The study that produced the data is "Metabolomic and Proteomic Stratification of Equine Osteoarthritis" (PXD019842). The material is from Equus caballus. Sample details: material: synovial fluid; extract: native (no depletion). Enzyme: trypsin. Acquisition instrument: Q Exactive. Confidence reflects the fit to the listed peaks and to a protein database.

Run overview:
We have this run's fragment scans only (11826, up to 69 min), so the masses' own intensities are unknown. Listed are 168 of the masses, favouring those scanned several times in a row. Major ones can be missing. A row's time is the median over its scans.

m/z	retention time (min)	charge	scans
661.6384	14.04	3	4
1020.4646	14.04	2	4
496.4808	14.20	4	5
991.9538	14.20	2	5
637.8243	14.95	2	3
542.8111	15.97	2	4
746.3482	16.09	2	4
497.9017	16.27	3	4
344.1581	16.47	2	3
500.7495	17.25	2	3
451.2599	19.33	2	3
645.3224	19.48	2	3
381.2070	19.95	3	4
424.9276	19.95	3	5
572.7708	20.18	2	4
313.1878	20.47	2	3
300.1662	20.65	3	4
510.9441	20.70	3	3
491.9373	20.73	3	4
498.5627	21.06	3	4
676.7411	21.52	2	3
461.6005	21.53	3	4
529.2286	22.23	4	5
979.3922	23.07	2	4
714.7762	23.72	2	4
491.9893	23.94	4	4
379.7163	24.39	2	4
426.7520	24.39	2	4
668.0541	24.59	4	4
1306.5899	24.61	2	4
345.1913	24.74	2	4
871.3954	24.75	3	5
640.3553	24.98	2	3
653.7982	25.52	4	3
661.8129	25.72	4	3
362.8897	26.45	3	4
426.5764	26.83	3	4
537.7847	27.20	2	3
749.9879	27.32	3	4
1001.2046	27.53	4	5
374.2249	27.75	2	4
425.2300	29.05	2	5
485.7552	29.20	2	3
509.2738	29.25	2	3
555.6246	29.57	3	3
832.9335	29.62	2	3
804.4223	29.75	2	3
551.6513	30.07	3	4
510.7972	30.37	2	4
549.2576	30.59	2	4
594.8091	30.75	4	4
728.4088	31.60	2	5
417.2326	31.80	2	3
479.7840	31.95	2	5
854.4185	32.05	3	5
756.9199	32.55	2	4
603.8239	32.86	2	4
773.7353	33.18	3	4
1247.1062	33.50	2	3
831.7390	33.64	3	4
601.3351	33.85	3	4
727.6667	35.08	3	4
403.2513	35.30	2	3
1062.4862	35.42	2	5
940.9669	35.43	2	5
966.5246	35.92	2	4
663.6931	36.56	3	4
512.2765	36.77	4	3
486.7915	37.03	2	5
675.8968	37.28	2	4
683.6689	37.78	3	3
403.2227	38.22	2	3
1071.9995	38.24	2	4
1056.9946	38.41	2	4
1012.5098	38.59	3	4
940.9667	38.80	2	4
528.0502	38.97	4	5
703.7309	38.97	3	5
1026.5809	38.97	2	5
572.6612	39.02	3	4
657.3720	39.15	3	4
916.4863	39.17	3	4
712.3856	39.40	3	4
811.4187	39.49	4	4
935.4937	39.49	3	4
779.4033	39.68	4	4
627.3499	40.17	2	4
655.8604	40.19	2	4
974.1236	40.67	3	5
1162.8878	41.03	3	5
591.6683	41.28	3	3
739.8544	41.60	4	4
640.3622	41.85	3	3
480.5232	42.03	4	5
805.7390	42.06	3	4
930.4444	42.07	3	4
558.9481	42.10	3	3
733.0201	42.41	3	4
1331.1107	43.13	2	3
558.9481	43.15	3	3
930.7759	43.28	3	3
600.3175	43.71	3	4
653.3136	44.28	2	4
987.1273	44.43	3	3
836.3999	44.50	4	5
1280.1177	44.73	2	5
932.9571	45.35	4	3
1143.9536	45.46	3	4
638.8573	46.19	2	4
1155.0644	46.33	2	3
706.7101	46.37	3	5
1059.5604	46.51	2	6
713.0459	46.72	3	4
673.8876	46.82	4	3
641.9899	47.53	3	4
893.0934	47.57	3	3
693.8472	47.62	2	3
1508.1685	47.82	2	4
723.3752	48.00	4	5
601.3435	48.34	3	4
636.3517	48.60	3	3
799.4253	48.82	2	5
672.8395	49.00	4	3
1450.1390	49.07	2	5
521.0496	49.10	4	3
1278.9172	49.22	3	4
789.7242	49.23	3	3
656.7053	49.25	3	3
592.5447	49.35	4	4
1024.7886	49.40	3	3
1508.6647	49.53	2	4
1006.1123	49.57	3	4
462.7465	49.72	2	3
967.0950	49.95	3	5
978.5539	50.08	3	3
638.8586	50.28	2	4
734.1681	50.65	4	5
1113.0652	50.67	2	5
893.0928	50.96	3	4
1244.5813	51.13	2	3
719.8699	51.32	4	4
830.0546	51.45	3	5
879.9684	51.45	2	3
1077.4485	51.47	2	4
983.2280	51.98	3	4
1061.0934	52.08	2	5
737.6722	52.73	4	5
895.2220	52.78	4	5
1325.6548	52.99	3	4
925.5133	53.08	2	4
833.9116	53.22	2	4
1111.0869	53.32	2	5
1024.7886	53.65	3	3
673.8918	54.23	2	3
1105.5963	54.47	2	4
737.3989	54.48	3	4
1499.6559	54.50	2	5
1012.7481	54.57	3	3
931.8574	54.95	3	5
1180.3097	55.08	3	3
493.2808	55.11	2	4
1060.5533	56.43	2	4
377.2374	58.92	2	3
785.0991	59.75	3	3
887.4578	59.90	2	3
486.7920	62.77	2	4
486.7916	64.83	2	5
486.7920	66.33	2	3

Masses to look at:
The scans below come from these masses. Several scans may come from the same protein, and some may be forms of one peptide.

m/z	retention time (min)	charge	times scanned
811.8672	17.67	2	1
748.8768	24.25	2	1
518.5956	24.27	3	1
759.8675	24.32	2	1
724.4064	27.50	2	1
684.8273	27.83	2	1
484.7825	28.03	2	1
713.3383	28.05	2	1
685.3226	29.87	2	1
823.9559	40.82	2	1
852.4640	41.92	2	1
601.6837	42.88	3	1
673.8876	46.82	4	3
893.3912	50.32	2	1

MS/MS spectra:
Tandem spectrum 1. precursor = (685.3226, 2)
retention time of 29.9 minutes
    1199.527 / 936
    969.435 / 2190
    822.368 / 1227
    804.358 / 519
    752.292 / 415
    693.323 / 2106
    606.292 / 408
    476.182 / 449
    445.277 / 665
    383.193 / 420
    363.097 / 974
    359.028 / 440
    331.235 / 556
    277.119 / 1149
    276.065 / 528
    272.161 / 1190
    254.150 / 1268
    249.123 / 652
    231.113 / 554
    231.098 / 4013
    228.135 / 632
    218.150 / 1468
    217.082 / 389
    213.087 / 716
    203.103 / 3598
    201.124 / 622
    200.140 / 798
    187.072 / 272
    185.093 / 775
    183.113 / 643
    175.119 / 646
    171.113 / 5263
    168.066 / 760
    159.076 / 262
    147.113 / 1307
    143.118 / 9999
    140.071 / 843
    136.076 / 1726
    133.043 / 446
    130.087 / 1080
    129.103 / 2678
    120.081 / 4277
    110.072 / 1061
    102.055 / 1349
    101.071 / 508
Plausible peptides:
* AVTEFESC[Carbamidomethyl]N[Deamidated]LAK (prob. 0.98)
Interpreted peaks: 102.055: imm(E), 120.081: imm(F), 129.103: y1-H2O, 130.087: y1-NH3, 133.043: imm(C(cam)), 143.118: a2, 147.113: y1, 171.113: b2, 200.140: y2-H2O, 201.124: y2-NH3, 203.103: TE-CO internal, 213.087: TE-H2O internal, 217.082: ES internal, 218.150: y2, 231.098: TE internal, 249.123: EF-CO internal, 254.150: b3-H2O, 272.161: b3, 276.065: C[Carbamidomethyl]N[Deamidated] internal, 277.119: EF internal, 331.235: y3, 363.097: SC[Carbamidomethyl]N[Deamidated] internal, 383.193: b4-H2O, 476.182: SC[Carbamidomethyl]N[Deamidated]L internal, 606.292: y5, 693.323: y6, 804.358: y7-H2O, 822.368: y7, 969.435: y8, 1199.527: y10

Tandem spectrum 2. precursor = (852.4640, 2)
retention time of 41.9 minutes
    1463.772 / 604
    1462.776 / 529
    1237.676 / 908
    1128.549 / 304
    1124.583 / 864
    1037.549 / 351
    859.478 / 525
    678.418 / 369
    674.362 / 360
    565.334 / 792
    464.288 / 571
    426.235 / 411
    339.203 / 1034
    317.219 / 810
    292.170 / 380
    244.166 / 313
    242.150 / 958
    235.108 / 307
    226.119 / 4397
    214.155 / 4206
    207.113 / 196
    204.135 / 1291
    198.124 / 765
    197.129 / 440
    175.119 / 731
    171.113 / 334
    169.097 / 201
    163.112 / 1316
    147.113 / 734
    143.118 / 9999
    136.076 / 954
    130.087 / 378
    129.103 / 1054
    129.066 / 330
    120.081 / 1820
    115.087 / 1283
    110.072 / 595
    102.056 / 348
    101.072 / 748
Plausible peptides:
* [Carbamidomethyl]-IAPQLSTEELTFLGK (prob. 0.90)
Interpreted peaks: 101.072: imm(Q), 102.056: imm(E), 120.081: imm(F), 129.103: y1-H2O, 130.087: y1-NH3, 143.118: a1, 147.113: y1, 169.097: AP internal, 171.113: b1, 198.124: PQ-CO internal, 204.135: y2, 214.155: a2, 226.119: PQ internal, 242.150: b2, 317.219: y3, 339.203: b3, 426.235: PQLS internal, 464.288: y4, 565.334: y5, 674.362: y12-H2O++, 678.418: y6, 1037.549: y9, 1124.583: y10, 1237.676: y11, 1462.776: y13, 1463.772: y13 isotope

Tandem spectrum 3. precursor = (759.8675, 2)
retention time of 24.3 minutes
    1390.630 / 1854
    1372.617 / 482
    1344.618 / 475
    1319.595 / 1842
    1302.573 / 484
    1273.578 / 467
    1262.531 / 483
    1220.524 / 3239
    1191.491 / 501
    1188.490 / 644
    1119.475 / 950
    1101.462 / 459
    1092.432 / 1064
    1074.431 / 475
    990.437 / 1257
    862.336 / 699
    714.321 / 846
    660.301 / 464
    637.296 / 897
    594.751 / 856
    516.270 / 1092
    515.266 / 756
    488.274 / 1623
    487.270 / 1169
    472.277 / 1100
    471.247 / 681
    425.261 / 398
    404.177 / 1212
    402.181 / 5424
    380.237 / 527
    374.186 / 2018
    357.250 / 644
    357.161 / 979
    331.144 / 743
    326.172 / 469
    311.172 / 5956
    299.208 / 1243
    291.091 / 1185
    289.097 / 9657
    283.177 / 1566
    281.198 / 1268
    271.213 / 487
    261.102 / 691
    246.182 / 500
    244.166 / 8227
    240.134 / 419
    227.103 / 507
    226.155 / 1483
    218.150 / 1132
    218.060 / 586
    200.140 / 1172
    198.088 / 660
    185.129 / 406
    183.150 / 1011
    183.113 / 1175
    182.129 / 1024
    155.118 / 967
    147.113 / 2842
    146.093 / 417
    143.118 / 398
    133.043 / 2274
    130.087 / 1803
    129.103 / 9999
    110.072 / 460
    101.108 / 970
Plausible peptides:
* KAVTEFESC[Carbamidomethyl]NLAK + a sodium ion in place of a proton (+21.982 Da) (site open) (prob. 0.90)
Interpreted peaks: 101.108: a1, 129.103: y1-H2O, 130.087: y1-NH3, 133.043: imm(C(cam)), 147.113: y1, 182.129: b2-H2O, 183.113: b2-NH3, 200.140: b2, 218.150: y2, 271.213: a3, 281.198: b3-H2O, 299.208: b3, 594.751: b10++, 660.301: y11++, 990.437: y8, 1101.462: y9-H2O, 1119.475: y9, 1188.490: b10, 1220.524: y10, 1302.573: y11-NH3, 1319.595: y11, 1344.618: a12, 1372.617: b12, 1390.630: y12

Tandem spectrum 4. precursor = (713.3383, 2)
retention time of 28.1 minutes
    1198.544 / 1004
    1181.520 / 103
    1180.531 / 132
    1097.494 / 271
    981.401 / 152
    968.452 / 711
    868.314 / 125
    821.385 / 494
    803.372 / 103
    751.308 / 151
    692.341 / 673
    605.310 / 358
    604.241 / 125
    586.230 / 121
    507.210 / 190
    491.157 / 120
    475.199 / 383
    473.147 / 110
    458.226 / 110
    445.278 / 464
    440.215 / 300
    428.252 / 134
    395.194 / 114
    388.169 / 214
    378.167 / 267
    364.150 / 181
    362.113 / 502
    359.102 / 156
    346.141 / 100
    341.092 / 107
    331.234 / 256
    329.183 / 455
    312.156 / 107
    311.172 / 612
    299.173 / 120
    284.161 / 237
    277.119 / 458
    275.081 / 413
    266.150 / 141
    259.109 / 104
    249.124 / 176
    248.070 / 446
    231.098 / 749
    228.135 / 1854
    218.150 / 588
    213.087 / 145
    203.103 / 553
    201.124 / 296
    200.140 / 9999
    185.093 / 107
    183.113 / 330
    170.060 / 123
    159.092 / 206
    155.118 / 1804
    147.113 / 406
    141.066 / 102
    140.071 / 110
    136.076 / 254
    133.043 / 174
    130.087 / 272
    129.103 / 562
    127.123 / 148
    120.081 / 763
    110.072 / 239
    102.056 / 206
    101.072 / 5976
Against scan 1, the neutral mass is about 56.03 Da heavier. Recurring here: that scan's y1, y2 and y3.
Plausible peptides:
* [Carbamidomethyl]-AVTEFESC[Carbamidomethyl]NLAK (prob. 0.70)
Interpreted peaks: 101.072: a1, 102.056: imm(E), 120.081: imm(F), 129.103: y1-H2O, 130.087: y1-NH3, 133.043: imm(C(cam)), 147.113: y1, 200.140: a2, 201.124: y2-NH3, 203.103: TE-CO internal, 213.087: TE-H2O internal, 218.150: y2, 228.135: b2, 231.098: TE internal, 248.070: SC[Carbamidomethyl] internal, 249.124: EF-CO internal, 259.109: EF-H2O internal, 275.081: C[Carbamidomethyl]N internal, 277.119: EF internal, 299.173: NLA internal, 311.172: b3-H2O, 329.183: b3, 331.234: y3, 346.141: FES-H2O internal, 362.113: SC[Carbamidomethyl]N internal, 364.150: FES internal, 378.167: TEF internal, 388.169: C[Carbamidomethyl]NL internal, 428.252: y4-NH3, 440.215: b4-H2O, 445.278: y4, 458.226: b4, 475.199: SC[Carbamidomethyl]NL internal, 491.157: ESC[Carbamidomethyl]N internal, 507.210: TEFE internal, 605.310: y5, 692.341: y6, 821.385: y7, 968.452: y8, 981.401: b8, 1097.494: y9, 1180.531: y10-H2O, 1181.520: y10-NH3, 1198.544: y10

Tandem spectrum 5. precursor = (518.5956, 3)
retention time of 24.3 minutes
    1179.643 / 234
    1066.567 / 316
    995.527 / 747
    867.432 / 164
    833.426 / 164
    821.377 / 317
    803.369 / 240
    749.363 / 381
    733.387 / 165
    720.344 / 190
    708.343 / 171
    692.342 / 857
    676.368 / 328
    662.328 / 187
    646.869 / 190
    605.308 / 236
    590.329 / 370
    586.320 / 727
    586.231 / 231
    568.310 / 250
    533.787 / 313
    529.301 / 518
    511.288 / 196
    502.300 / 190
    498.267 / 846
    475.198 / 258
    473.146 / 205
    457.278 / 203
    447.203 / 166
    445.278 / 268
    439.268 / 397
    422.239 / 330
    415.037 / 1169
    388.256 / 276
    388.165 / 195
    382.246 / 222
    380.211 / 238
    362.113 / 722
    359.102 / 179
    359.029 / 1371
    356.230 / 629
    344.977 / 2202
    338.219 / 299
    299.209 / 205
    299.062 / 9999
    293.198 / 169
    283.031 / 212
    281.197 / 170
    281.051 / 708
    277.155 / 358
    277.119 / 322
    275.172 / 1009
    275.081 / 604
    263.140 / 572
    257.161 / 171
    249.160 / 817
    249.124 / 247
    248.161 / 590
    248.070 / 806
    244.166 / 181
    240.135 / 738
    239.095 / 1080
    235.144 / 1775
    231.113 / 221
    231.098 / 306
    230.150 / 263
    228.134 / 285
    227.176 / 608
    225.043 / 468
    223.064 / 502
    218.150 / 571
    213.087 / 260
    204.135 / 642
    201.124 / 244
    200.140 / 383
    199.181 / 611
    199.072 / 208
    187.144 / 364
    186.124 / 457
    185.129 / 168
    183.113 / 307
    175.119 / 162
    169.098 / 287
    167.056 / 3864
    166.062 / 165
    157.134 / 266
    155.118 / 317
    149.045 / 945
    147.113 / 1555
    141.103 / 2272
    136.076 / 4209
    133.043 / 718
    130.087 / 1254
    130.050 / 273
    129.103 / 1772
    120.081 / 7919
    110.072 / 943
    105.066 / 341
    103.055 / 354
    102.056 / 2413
Plausible peptides:
* [Carbamidomethyl]-KAVTEFESC[Carbamidomethyl]NLAK (prob. 0.70)
* K[Carbamidomethyl]AVTEFESC[Carbamidomethyl]NLAK (prob. 0.15)
Interpreted peaks (top candidate): 102.056: imm(E), 120.081: imm(F), 129.103: y1-H2O, 130.087: y1-NH3, 133.043: imm(C(cam)), 147.113: y1, 186.124: b1, 200.140: y2-H2O, 201.124: y2-NH3, 218.150: y2, 240.135: b2-NH3, 257.161: b2, 338.219: b3-H2O, 356.230: b3, 362.113: SC[Carbamidomethyl]N internal, 388.165: C[Carbamidomethyl]NL internal, 439.268: b4-H2O, 445.278: y4, 457.278: b4, 475.198: SC[Carbamidomethyl]NL internal, 568.310: b5-H2O, 586.320: b5, 605.308: y5, 692.342: y6, 733.387: b6, 803.369: y7-H2O, 821.377: y7

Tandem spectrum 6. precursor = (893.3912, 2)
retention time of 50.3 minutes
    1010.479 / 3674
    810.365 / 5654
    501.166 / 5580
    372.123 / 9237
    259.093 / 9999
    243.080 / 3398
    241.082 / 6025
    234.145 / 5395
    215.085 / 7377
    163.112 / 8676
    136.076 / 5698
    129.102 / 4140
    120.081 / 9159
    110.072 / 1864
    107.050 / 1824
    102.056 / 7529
Plausible peptides:
* C[Pyro-carbamidomethyl]VEEFQSLTSC[Carbamidomethyl]LDSK (prob. 0.40)
Interpreted peaks: 102.056: imm(E), 120.081: imm(F), 129.102: y1-H2O, 215.085: a2, 234.145: y2, 241.082: EE-H2O internal, 243.080: b2, 259.093: EE internal, 372.123: b3, 501.166: b4, 810.365: y7, 1010.479: y9

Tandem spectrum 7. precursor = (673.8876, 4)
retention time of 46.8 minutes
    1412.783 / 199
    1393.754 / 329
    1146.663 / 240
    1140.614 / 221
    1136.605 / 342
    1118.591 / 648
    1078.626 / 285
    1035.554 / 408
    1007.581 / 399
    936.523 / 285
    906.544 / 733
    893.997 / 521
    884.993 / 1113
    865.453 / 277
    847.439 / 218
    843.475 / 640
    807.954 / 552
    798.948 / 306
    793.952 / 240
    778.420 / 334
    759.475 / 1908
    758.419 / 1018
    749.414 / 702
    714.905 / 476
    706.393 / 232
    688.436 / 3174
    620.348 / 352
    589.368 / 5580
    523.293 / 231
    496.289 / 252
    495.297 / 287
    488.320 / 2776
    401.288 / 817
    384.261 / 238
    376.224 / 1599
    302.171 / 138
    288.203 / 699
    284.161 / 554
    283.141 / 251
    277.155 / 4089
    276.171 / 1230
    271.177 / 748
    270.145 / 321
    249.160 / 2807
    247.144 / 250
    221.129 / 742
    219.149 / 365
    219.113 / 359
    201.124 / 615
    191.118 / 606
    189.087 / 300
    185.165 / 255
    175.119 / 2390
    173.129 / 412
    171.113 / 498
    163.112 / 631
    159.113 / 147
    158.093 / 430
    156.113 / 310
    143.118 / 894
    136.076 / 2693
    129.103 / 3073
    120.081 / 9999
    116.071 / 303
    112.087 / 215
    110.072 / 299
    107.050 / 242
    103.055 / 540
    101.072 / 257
Plausible peptides:
* YLVFKPLREPGQSVATFAVTSLLR (prob. 0.75)
Interpreted peaks: 101.072: imm(Q), 112.087: imm(R-NH3), 120.081: imm(F), 136.076: imm(Y), 143.118: VA-CO internal, 158.093: y1-NH3, 171.113: VA internal, 173.129: VT-CO internal, 175.119: y1, 189.087: TS internal, 191.118: FA-CO internal, 201.124: VT internal, 219.113: FA internal, 219.149: VF-CO internal, 247.144: VF internal, 249.160: a2, 271.177: y2-NH3, 276.171: FK internal, 277.155: b2, 283.141: PGQ internal, 284.161: TSL-H2O internal, 288.203: y2, 302.171: TSL internal, 376.224: b3, 384.261: y3-NH3, 401.288: y3, 488.320: y4, 495.297: y9-H2O++, 496.289: PLRE internal, 523.293: b4, 589.368: y5, 688.436: y6, 706.393: b12-NH3++, 714.905: b12++, 749.414: b13-H2O++, 758.419: b13++, 759.475: y7, 798.948: b14-H2O++, 807.954: b14++, 843.475: b15++, 884.993: b16-H2O++, 893.997: b16++, 906.544: y8, 1007.581: y9, 1078.626: y10, 1146.663: b9

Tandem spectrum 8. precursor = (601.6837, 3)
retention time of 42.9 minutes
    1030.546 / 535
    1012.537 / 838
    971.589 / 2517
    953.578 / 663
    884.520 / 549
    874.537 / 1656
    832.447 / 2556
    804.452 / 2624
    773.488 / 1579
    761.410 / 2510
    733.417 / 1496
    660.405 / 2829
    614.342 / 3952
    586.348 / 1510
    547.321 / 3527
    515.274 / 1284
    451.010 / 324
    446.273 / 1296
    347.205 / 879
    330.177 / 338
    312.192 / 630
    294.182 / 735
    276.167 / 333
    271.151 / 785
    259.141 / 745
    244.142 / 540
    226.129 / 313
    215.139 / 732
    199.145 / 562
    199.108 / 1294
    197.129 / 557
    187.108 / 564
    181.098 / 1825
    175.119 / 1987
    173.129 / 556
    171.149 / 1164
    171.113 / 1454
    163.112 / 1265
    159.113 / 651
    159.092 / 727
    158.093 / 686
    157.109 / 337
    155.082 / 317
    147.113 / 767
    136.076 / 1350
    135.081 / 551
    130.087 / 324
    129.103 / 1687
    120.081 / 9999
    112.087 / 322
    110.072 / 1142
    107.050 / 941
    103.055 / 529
Plausible peptides:
* RNPFVFAPTLLTVATR (prob. 0.99)
Interpreted peaks: 112.087: imm(R-NH3), 120.081: imm(F), 157.109: y1-H2O, 158.093: y1-NH3, 171.113: VA internal, 175.119: y1, 181.098: PT-H2O internal, 197.129: TL-H2O internal, 199.108: PT internal, 215.139: TL internal, 259.141: y2-NH3, 271.151: b2, 276.167: y2, 294.182: PTL-H2O internal, 312.192: PTL internal, 330.177: y3-NH3, 347.205: y3, 446.273: y4, 515.274: b4, 547.321: y5, 586.348: y11-H2O++, 614.342: b5, 660.405: y6, 733.417: a6, 761.410: b6, 773.488: y7, 804.452: a7, 832.447: b7, 874.537: y8, 953.578: y9-H2O, 971.589: y9, 1012.537: b9-H2O, 1030.546: b9

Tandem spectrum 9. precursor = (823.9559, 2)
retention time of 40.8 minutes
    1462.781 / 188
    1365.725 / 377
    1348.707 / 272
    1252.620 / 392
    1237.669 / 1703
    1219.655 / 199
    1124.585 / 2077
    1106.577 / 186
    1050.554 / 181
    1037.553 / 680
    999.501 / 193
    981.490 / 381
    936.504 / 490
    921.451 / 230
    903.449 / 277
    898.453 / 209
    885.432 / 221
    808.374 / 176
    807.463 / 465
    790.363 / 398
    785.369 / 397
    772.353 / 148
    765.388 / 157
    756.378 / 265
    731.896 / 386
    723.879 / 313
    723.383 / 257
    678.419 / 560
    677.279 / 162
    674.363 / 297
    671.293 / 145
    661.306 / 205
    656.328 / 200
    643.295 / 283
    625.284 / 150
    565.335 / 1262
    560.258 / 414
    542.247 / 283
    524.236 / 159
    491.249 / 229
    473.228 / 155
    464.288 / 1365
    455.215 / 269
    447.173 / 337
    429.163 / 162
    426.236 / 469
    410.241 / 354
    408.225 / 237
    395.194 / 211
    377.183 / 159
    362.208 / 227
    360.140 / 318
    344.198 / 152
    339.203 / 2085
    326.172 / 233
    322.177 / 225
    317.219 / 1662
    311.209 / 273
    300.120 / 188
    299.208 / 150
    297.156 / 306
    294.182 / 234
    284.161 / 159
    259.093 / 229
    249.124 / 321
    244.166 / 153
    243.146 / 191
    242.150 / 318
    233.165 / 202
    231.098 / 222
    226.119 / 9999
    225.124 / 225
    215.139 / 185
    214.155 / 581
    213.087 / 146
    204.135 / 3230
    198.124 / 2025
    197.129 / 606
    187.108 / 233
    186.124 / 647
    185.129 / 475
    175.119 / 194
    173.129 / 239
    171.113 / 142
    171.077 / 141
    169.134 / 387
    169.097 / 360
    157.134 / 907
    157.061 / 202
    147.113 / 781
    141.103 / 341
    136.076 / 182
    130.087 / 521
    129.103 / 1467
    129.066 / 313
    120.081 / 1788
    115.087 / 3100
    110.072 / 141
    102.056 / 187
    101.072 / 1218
Against scan 2, the neutral mass is about 57.02 Da lighter. The peaks in common include that scan's y3, y4, y5, y6, y9, y10, y11 and y13. Moved by the same mass: that scan's b2 to 185.129.
Plausible peptides:
* IAPQLSTEELTFLGK (prob. 0.99)
Interpreted peaks: 101.072: imm(Q), 102.056: imm(E), 120.081: imm(F), 129.103: y1-H2O, 130.087: y1-NH3, 147.113: y1, 157.134: a2, 185.129: b2, 186.124: y2-H2O, 187.108: y2-NH3, 204.135: y2, 297.156: APQ internal, 299.208: y3-H2O, 317.219: y3, 339.203: PQL internal, 344.198: LTF-H2O internal, 360.140: TEE internal, 362.208: LTF internal, 410.241: b4, 426.236: PQLS internal, 447.173: STEE internal, 464.288: y4, 473.228: TEEL internal, 491.249: ELTF internal, 565.335: y5, 656.328: PQLSTE internal, 674.363: y12-H2O++, 678.419: y6, 723.383: y13-NH3++, 723.879: y13-NH3++ isotope, 731.896: y13++, 807.463: y7, 936.504: y8, 1037.553: y9, 1106.577: y10-H2O, 1124.585: y10, 1219.655: y11-H2O, 1237.669: y11, 1348.707: y12-NH3, 1365.725: y12, 1462.781: y13

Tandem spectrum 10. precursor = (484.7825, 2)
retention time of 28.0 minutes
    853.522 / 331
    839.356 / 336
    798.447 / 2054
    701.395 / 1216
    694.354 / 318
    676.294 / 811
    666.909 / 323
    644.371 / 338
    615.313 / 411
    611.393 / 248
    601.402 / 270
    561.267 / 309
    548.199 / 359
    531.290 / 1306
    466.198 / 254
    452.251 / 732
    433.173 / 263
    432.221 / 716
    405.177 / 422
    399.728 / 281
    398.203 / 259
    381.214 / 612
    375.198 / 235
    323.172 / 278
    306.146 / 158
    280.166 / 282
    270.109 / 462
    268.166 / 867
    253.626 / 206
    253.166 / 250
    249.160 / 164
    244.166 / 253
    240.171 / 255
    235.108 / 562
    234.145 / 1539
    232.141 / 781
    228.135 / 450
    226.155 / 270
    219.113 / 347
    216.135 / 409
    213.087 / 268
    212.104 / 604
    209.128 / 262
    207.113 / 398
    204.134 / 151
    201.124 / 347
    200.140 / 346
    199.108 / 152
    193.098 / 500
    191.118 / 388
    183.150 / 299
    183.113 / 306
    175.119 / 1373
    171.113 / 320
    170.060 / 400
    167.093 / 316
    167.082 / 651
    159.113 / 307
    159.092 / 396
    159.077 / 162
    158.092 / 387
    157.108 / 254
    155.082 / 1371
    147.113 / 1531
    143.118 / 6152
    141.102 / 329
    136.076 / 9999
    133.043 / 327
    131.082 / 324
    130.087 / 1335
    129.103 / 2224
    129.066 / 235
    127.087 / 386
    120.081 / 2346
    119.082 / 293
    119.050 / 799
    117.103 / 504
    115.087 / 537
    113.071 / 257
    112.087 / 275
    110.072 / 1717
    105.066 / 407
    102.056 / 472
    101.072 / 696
Plausible peptides: none found

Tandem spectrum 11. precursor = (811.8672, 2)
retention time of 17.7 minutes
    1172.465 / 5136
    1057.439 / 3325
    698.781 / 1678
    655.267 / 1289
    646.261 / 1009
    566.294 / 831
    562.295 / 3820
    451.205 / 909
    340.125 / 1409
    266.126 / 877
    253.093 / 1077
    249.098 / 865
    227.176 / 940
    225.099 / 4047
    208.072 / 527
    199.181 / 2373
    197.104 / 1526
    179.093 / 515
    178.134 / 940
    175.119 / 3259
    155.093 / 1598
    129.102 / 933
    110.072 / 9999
Plausible peptides:
* LISHN[Deamidated]GYC[Carbamidomethyl]DGKSDR (prob. 0.90)
Interpreted peaks: 110.072: imm(H), 175.119: y1, 197.104: SH-CO internal, 199.181: a2, 225.099: SH internal, 227.176: b2, 253.093: HN[Deamidated] internal, 340.125: SHN[Deamidated] internal, 562.295: y5, 566.294: b5, 646.261: y11-H2O++, 655.267: y11++, 698.781: y12++, 1057.439: y9, 1172.465: y10

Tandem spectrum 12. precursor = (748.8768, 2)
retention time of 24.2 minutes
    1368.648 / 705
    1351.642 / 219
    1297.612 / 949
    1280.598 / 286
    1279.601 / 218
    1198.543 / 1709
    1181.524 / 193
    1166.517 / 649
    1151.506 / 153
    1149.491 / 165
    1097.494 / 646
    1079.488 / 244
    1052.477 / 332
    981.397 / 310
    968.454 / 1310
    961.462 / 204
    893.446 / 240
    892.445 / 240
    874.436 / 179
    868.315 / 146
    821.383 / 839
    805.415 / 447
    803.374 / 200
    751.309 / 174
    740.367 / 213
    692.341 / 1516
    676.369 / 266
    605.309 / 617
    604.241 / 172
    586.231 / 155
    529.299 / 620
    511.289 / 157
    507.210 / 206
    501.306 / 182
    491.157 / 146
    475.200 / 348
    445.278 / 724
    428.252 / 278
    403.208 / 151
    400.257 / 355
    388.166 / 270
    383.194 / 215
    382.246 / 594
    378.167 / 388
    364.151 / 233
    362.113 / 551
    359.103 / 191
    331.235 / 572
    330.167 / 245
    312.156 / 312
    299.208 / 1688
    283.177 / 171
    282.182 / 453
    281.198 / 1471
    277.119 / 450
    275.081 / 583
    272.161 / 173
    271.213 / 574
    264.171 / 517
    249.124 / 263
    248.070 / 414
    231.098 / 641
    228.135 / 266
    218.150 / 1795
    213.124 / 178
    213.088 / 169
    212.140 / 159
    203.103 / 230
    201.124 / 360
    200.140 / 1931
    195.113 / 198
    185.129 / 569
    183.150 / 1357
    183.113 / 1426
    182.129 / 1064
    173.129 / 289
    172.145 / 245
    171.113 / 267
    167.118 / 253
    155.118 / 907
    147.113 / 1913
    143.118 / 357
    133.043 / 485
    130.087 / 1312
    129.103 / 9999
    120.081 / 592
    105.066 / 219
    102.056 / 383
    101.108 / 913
Relative to scan 3, this peptide measures about 21.98 Da lighter. Recurring here: that scan's b2, b3, y1 and y2. Moved by the same mass: that scan's b10 to 1166.517, y8 to 968.454, y9 to 1097.494, y10 to 1198.543, y11 to 1297.612.
Plausible peptides:
* KAVTEFESC[Carbamidomethyl]NLAK (prob. 0.99)
Interpreted peaks: 101.108: a1, 102.056: imm(E), 120.081: imm(F), 129.103: y1-H2O, 130.087: y1-NH3, 133.043: imm(C(cam)), 143.118: AV-CO internal, 147.113: y1, 171.113: AV internal, 172.145: a2, 182.129: b2-H2O, 183.113: b2-NH3, 185.129: LA internal, 200.140: b2, 201.124: y2-NH3, 203.103: TE-CO internal, 213.088: TE-H2O internal, 218.150: y2, 228.135: NL internal, 231.098: TE internal, 248.070: SC[Carbamidomethyl] internal, 249.124: EF-CO internal, 271.213: a3, 272.161: AVT internal, 275.081: C[Carbamidomethyl]N internal, 277.119: EF internal, 281.198: b3-H2O, 282.182: b3-NH3, 299.208: b3, 312.156: VTE-H2O internal, 330.167: VTE internal, 331.235: y3, 362.113: SC[Carbamidomethyl]N internal, 364.151: FES internal, 378.167: TEF internal, 382.246: b4-H2O, 388.166: C[Carbamidomethyl]NL internal, 400.257: b4, 403.208: b7++, 428.252: y4-NH3, 445.278: y4, 475.200: SC[Carbamidomethyl]NL internal, 491.157: ESC[Carbamidomethyl]N internal, 501.306: a5, 507.210: TEFE internal, 511.289: b5-H2O, 529.299: b5, 605.309: y5, 676.369: b6, 692.341: y6, 740.367: precursor-NH3++, 803.374: y7-H2O, 805.415: b7, 821.383: y7, 874.436: b8-H2O, 892.445: b8, 893.446: b8 isotope, 968.454: y8, 1052.477: b9, 1079.488: y9-H2O, 1097.494: y9, 1149.491: b10-NH3, 1166.517: b10, 1181.524: y10-NH3, 1198.543: y10, 1279.601: b11, 1280.598: b11 isotope, 1297.612: y11, 1368.648: y12

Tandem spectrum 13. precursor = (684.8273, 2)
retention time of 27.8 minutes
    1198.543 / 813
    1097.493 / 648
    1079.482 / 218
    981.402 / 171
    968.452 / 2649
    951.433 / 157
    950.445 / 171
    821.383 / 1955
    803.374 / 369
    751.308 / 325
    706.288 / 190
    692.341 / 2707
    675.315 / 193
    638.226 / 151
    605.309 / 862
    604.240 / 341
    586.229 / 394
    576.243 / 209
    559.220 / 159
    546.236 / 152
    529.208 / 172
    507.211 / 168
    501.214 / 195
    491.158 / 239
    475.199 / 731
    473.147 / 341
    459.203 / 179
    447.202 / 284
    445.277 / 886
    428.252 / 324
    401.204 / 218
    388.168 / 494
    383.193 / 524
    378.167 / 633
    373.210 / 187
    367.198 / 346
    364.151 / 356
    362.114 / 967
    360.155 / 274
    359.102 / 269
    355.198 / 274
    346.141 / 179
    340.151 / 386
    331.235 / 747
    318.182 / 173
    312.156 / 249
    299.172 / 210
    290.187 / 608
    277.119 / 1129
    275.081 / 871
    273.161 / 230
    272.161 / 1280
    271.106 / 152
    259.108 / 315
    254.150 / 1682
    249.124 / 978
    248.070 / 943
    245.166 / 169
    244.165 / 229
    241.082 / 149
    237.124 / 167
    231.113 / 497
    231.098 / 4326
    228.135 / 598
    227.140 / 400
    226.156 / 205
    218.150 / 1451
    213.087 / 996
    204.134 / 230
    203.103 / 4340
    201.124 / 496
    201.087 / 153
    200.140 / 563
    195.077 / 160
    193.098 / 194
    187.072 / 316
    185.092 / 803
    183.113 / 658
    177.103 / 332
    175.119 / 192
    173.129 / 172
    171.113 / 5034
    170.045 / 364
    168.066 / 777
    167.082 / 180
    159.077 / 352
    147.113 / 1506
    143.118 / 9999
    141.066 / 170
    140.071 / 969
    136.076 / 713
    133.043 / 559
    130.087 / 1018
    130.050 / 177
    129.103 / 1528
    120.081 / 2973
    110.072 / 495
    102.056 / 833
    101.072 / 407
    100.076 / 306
Compared with scan 1, the neutral mass is about 0.99 Da lighter. Recurring here: that scan's b2, b3, y1, y2 and y3. Moved by the same mass: that scan's y5 to 605.309, y6 to 692.341, y7 to 821.383, y8 to 968.452, y10 to 1198.543.
Plausible peptides:
* AVTEFESC[Carbamidomethyl]NLAK (prob. 0.99)
Interpreted peaks: 102.056: imm(E), 120.081: imm(F), 129.103: y1-H2O, 130.087: y1-NH3, 133.043: imm(C(cam)), 143.118: a2, 147.113: y1, 171.113: b2, 200.140: y2-H2O, 201.124: y2-NH3, 203.103: TE-CO internal, 213.087: TE-H2O internal, 218.150: y2, 228.135: NL internal, 231.098: TE internal, 244.165: a3, 248.070: SC[Carbamidomethyl] internal, 249.124: EF-CO internal, 254.150: b3-H2O, 259.108: EF-H2O internal, 272.161: b3, 275.081: C[Carbamidomethyl]N internal, 277.119: EF internal, 299.172: NLA internal, 331.235: y3, 346.141: FES-H2O internal, 360.155: TEF-H2O internal, 362.114: SC[Carbamidomethyl]N internal, 364.151: FES internal, 373.210: a4, 378.167: TEF internal, 383.193: b4-H2O, 388.168: C[Carbamidomethyl]NL internal, 401.204: b4, 428.252: y4-NH3, 445.277: y4, 459.203: C[Carbamidomethyl]NLA internal, 475.199: SC[Carbamidomethyl]NL internal, 491.158: ESC[Carbamidomethyl]N internal, 507.211: TEFE internal, 605.309: y5, 675.315: y6-NH3, 692.341: y6, 803.374: y7-H2O, 821.383: y7, 950.445: y8-H2O, 951.433: y8-NH3, 968.452: y8, 1079.482: y9-H2O, 1097.493: y9, 1198.543: y10

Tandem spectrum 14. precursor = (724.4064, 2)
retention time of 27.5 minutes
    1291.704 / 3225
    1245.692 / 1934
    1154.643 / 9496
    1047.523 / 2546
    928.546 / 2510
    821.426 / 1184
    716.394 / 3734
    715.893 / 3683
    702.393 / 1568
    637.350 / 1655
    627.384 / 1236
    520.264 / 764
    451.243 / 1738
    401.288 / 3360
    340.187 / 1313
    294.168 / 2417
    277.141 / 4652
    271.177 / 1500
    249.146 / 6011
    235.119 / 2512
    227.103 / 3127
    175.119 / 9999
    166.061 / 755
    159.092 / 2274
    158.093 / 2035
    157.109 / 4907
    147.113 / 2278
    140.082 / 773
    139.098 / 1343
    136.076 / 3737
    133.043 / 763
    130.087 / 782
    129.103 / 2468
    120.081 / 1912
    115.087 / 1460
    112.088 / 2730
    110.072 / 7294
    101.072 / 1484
Plausible peptides:
* RHPELSTPELLR (prob. 0.99)
Interpreted peaks: 110.072: imm(H), 112.088: imm(R-NH3), 157.109: y1-H2O, 158.093: y1-NH3, 175.119: y1, 227.103: PE internal, 235.119: HP internal, 271.177: y2-NH3, 277.141: b2-NH3, 294.168: b2, 340.187: PEL internal, 401.288: y3, 520.264: b4, 627.384: y5, 637.350: b11++, 715.893: precursor-NH3++, 716.394: precursor-NH3++ isotope, 821.426: b7, 928.546: y8, 1047.523: b9, 1154.643: y10, 1291.704: y11

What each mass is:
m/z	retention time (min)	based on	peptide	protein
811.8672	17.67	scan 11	LISHN[Deamidated]GYC[Carbamidomethyl]DGKSDR	RBP4
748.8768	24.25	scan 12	KAVTEFESC[Carbamidomethyl]NLAK	Transferrin (O97966)
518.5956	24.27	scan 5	[Carbamidomethyl]-KAVTEFESC[Carbamidomethyl]NLAK (site uncertain)	Transferrin (O97966)
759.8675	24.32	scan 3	KAVTEFESC[Carbamidomethyl]NLAK + a sodium ion in place of a proton (+21.982 Da) (site open)	Transferrin (O97966)
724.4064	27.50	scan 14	RHPELSTPELLR	AFM
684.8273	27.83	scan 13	AVTEFESC[Carbamidomethyl]NLAK	Transferrin (O97966)
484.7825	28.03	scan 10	unknown	-
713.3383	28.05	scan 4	[Carbamidomethyl]-AVTEFESC[Carbamidomethyl]NLAK (uncertain)	Transferrin (O97966), if the peptide is right
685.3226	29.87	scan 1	AVTEFESC[Carbamidomethyl]N[Deamidated]LAK	Transferrin (O97966)
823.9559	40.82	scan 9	IAPQLSTEELTFLGK	AFM
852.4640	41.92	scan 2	[Carbamidomethyl]-IAPQLSTEELTFLGK	AFM
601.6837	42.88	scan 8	RNPFVFAPTLLTVATR	AFM
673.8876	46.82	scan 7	YLVFKPLREPGQSVATFAVTSLLR (uncertain)	-
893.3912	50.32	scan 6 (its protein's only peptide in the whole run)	C[Pyro-carbamidomethyl]VEEFQSLTSC[Carbamidomethyl]LDSK (only a guess)	APOM, if the peptide is right (rests on one peptide)

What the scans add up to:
- Scans 1, 3, 5, 12 and 13: 2 peptides of Transferrin (O97966). These scans cover residues 25-37 of its 61 residues. Scan 4 may belong here too.
- Scans 2, 8, 9 and 14: 3 peptides of Afamin (AFM, F7B3I5). These scans cover residues 169-184, 361-372 and 438-452 of its 604 residues.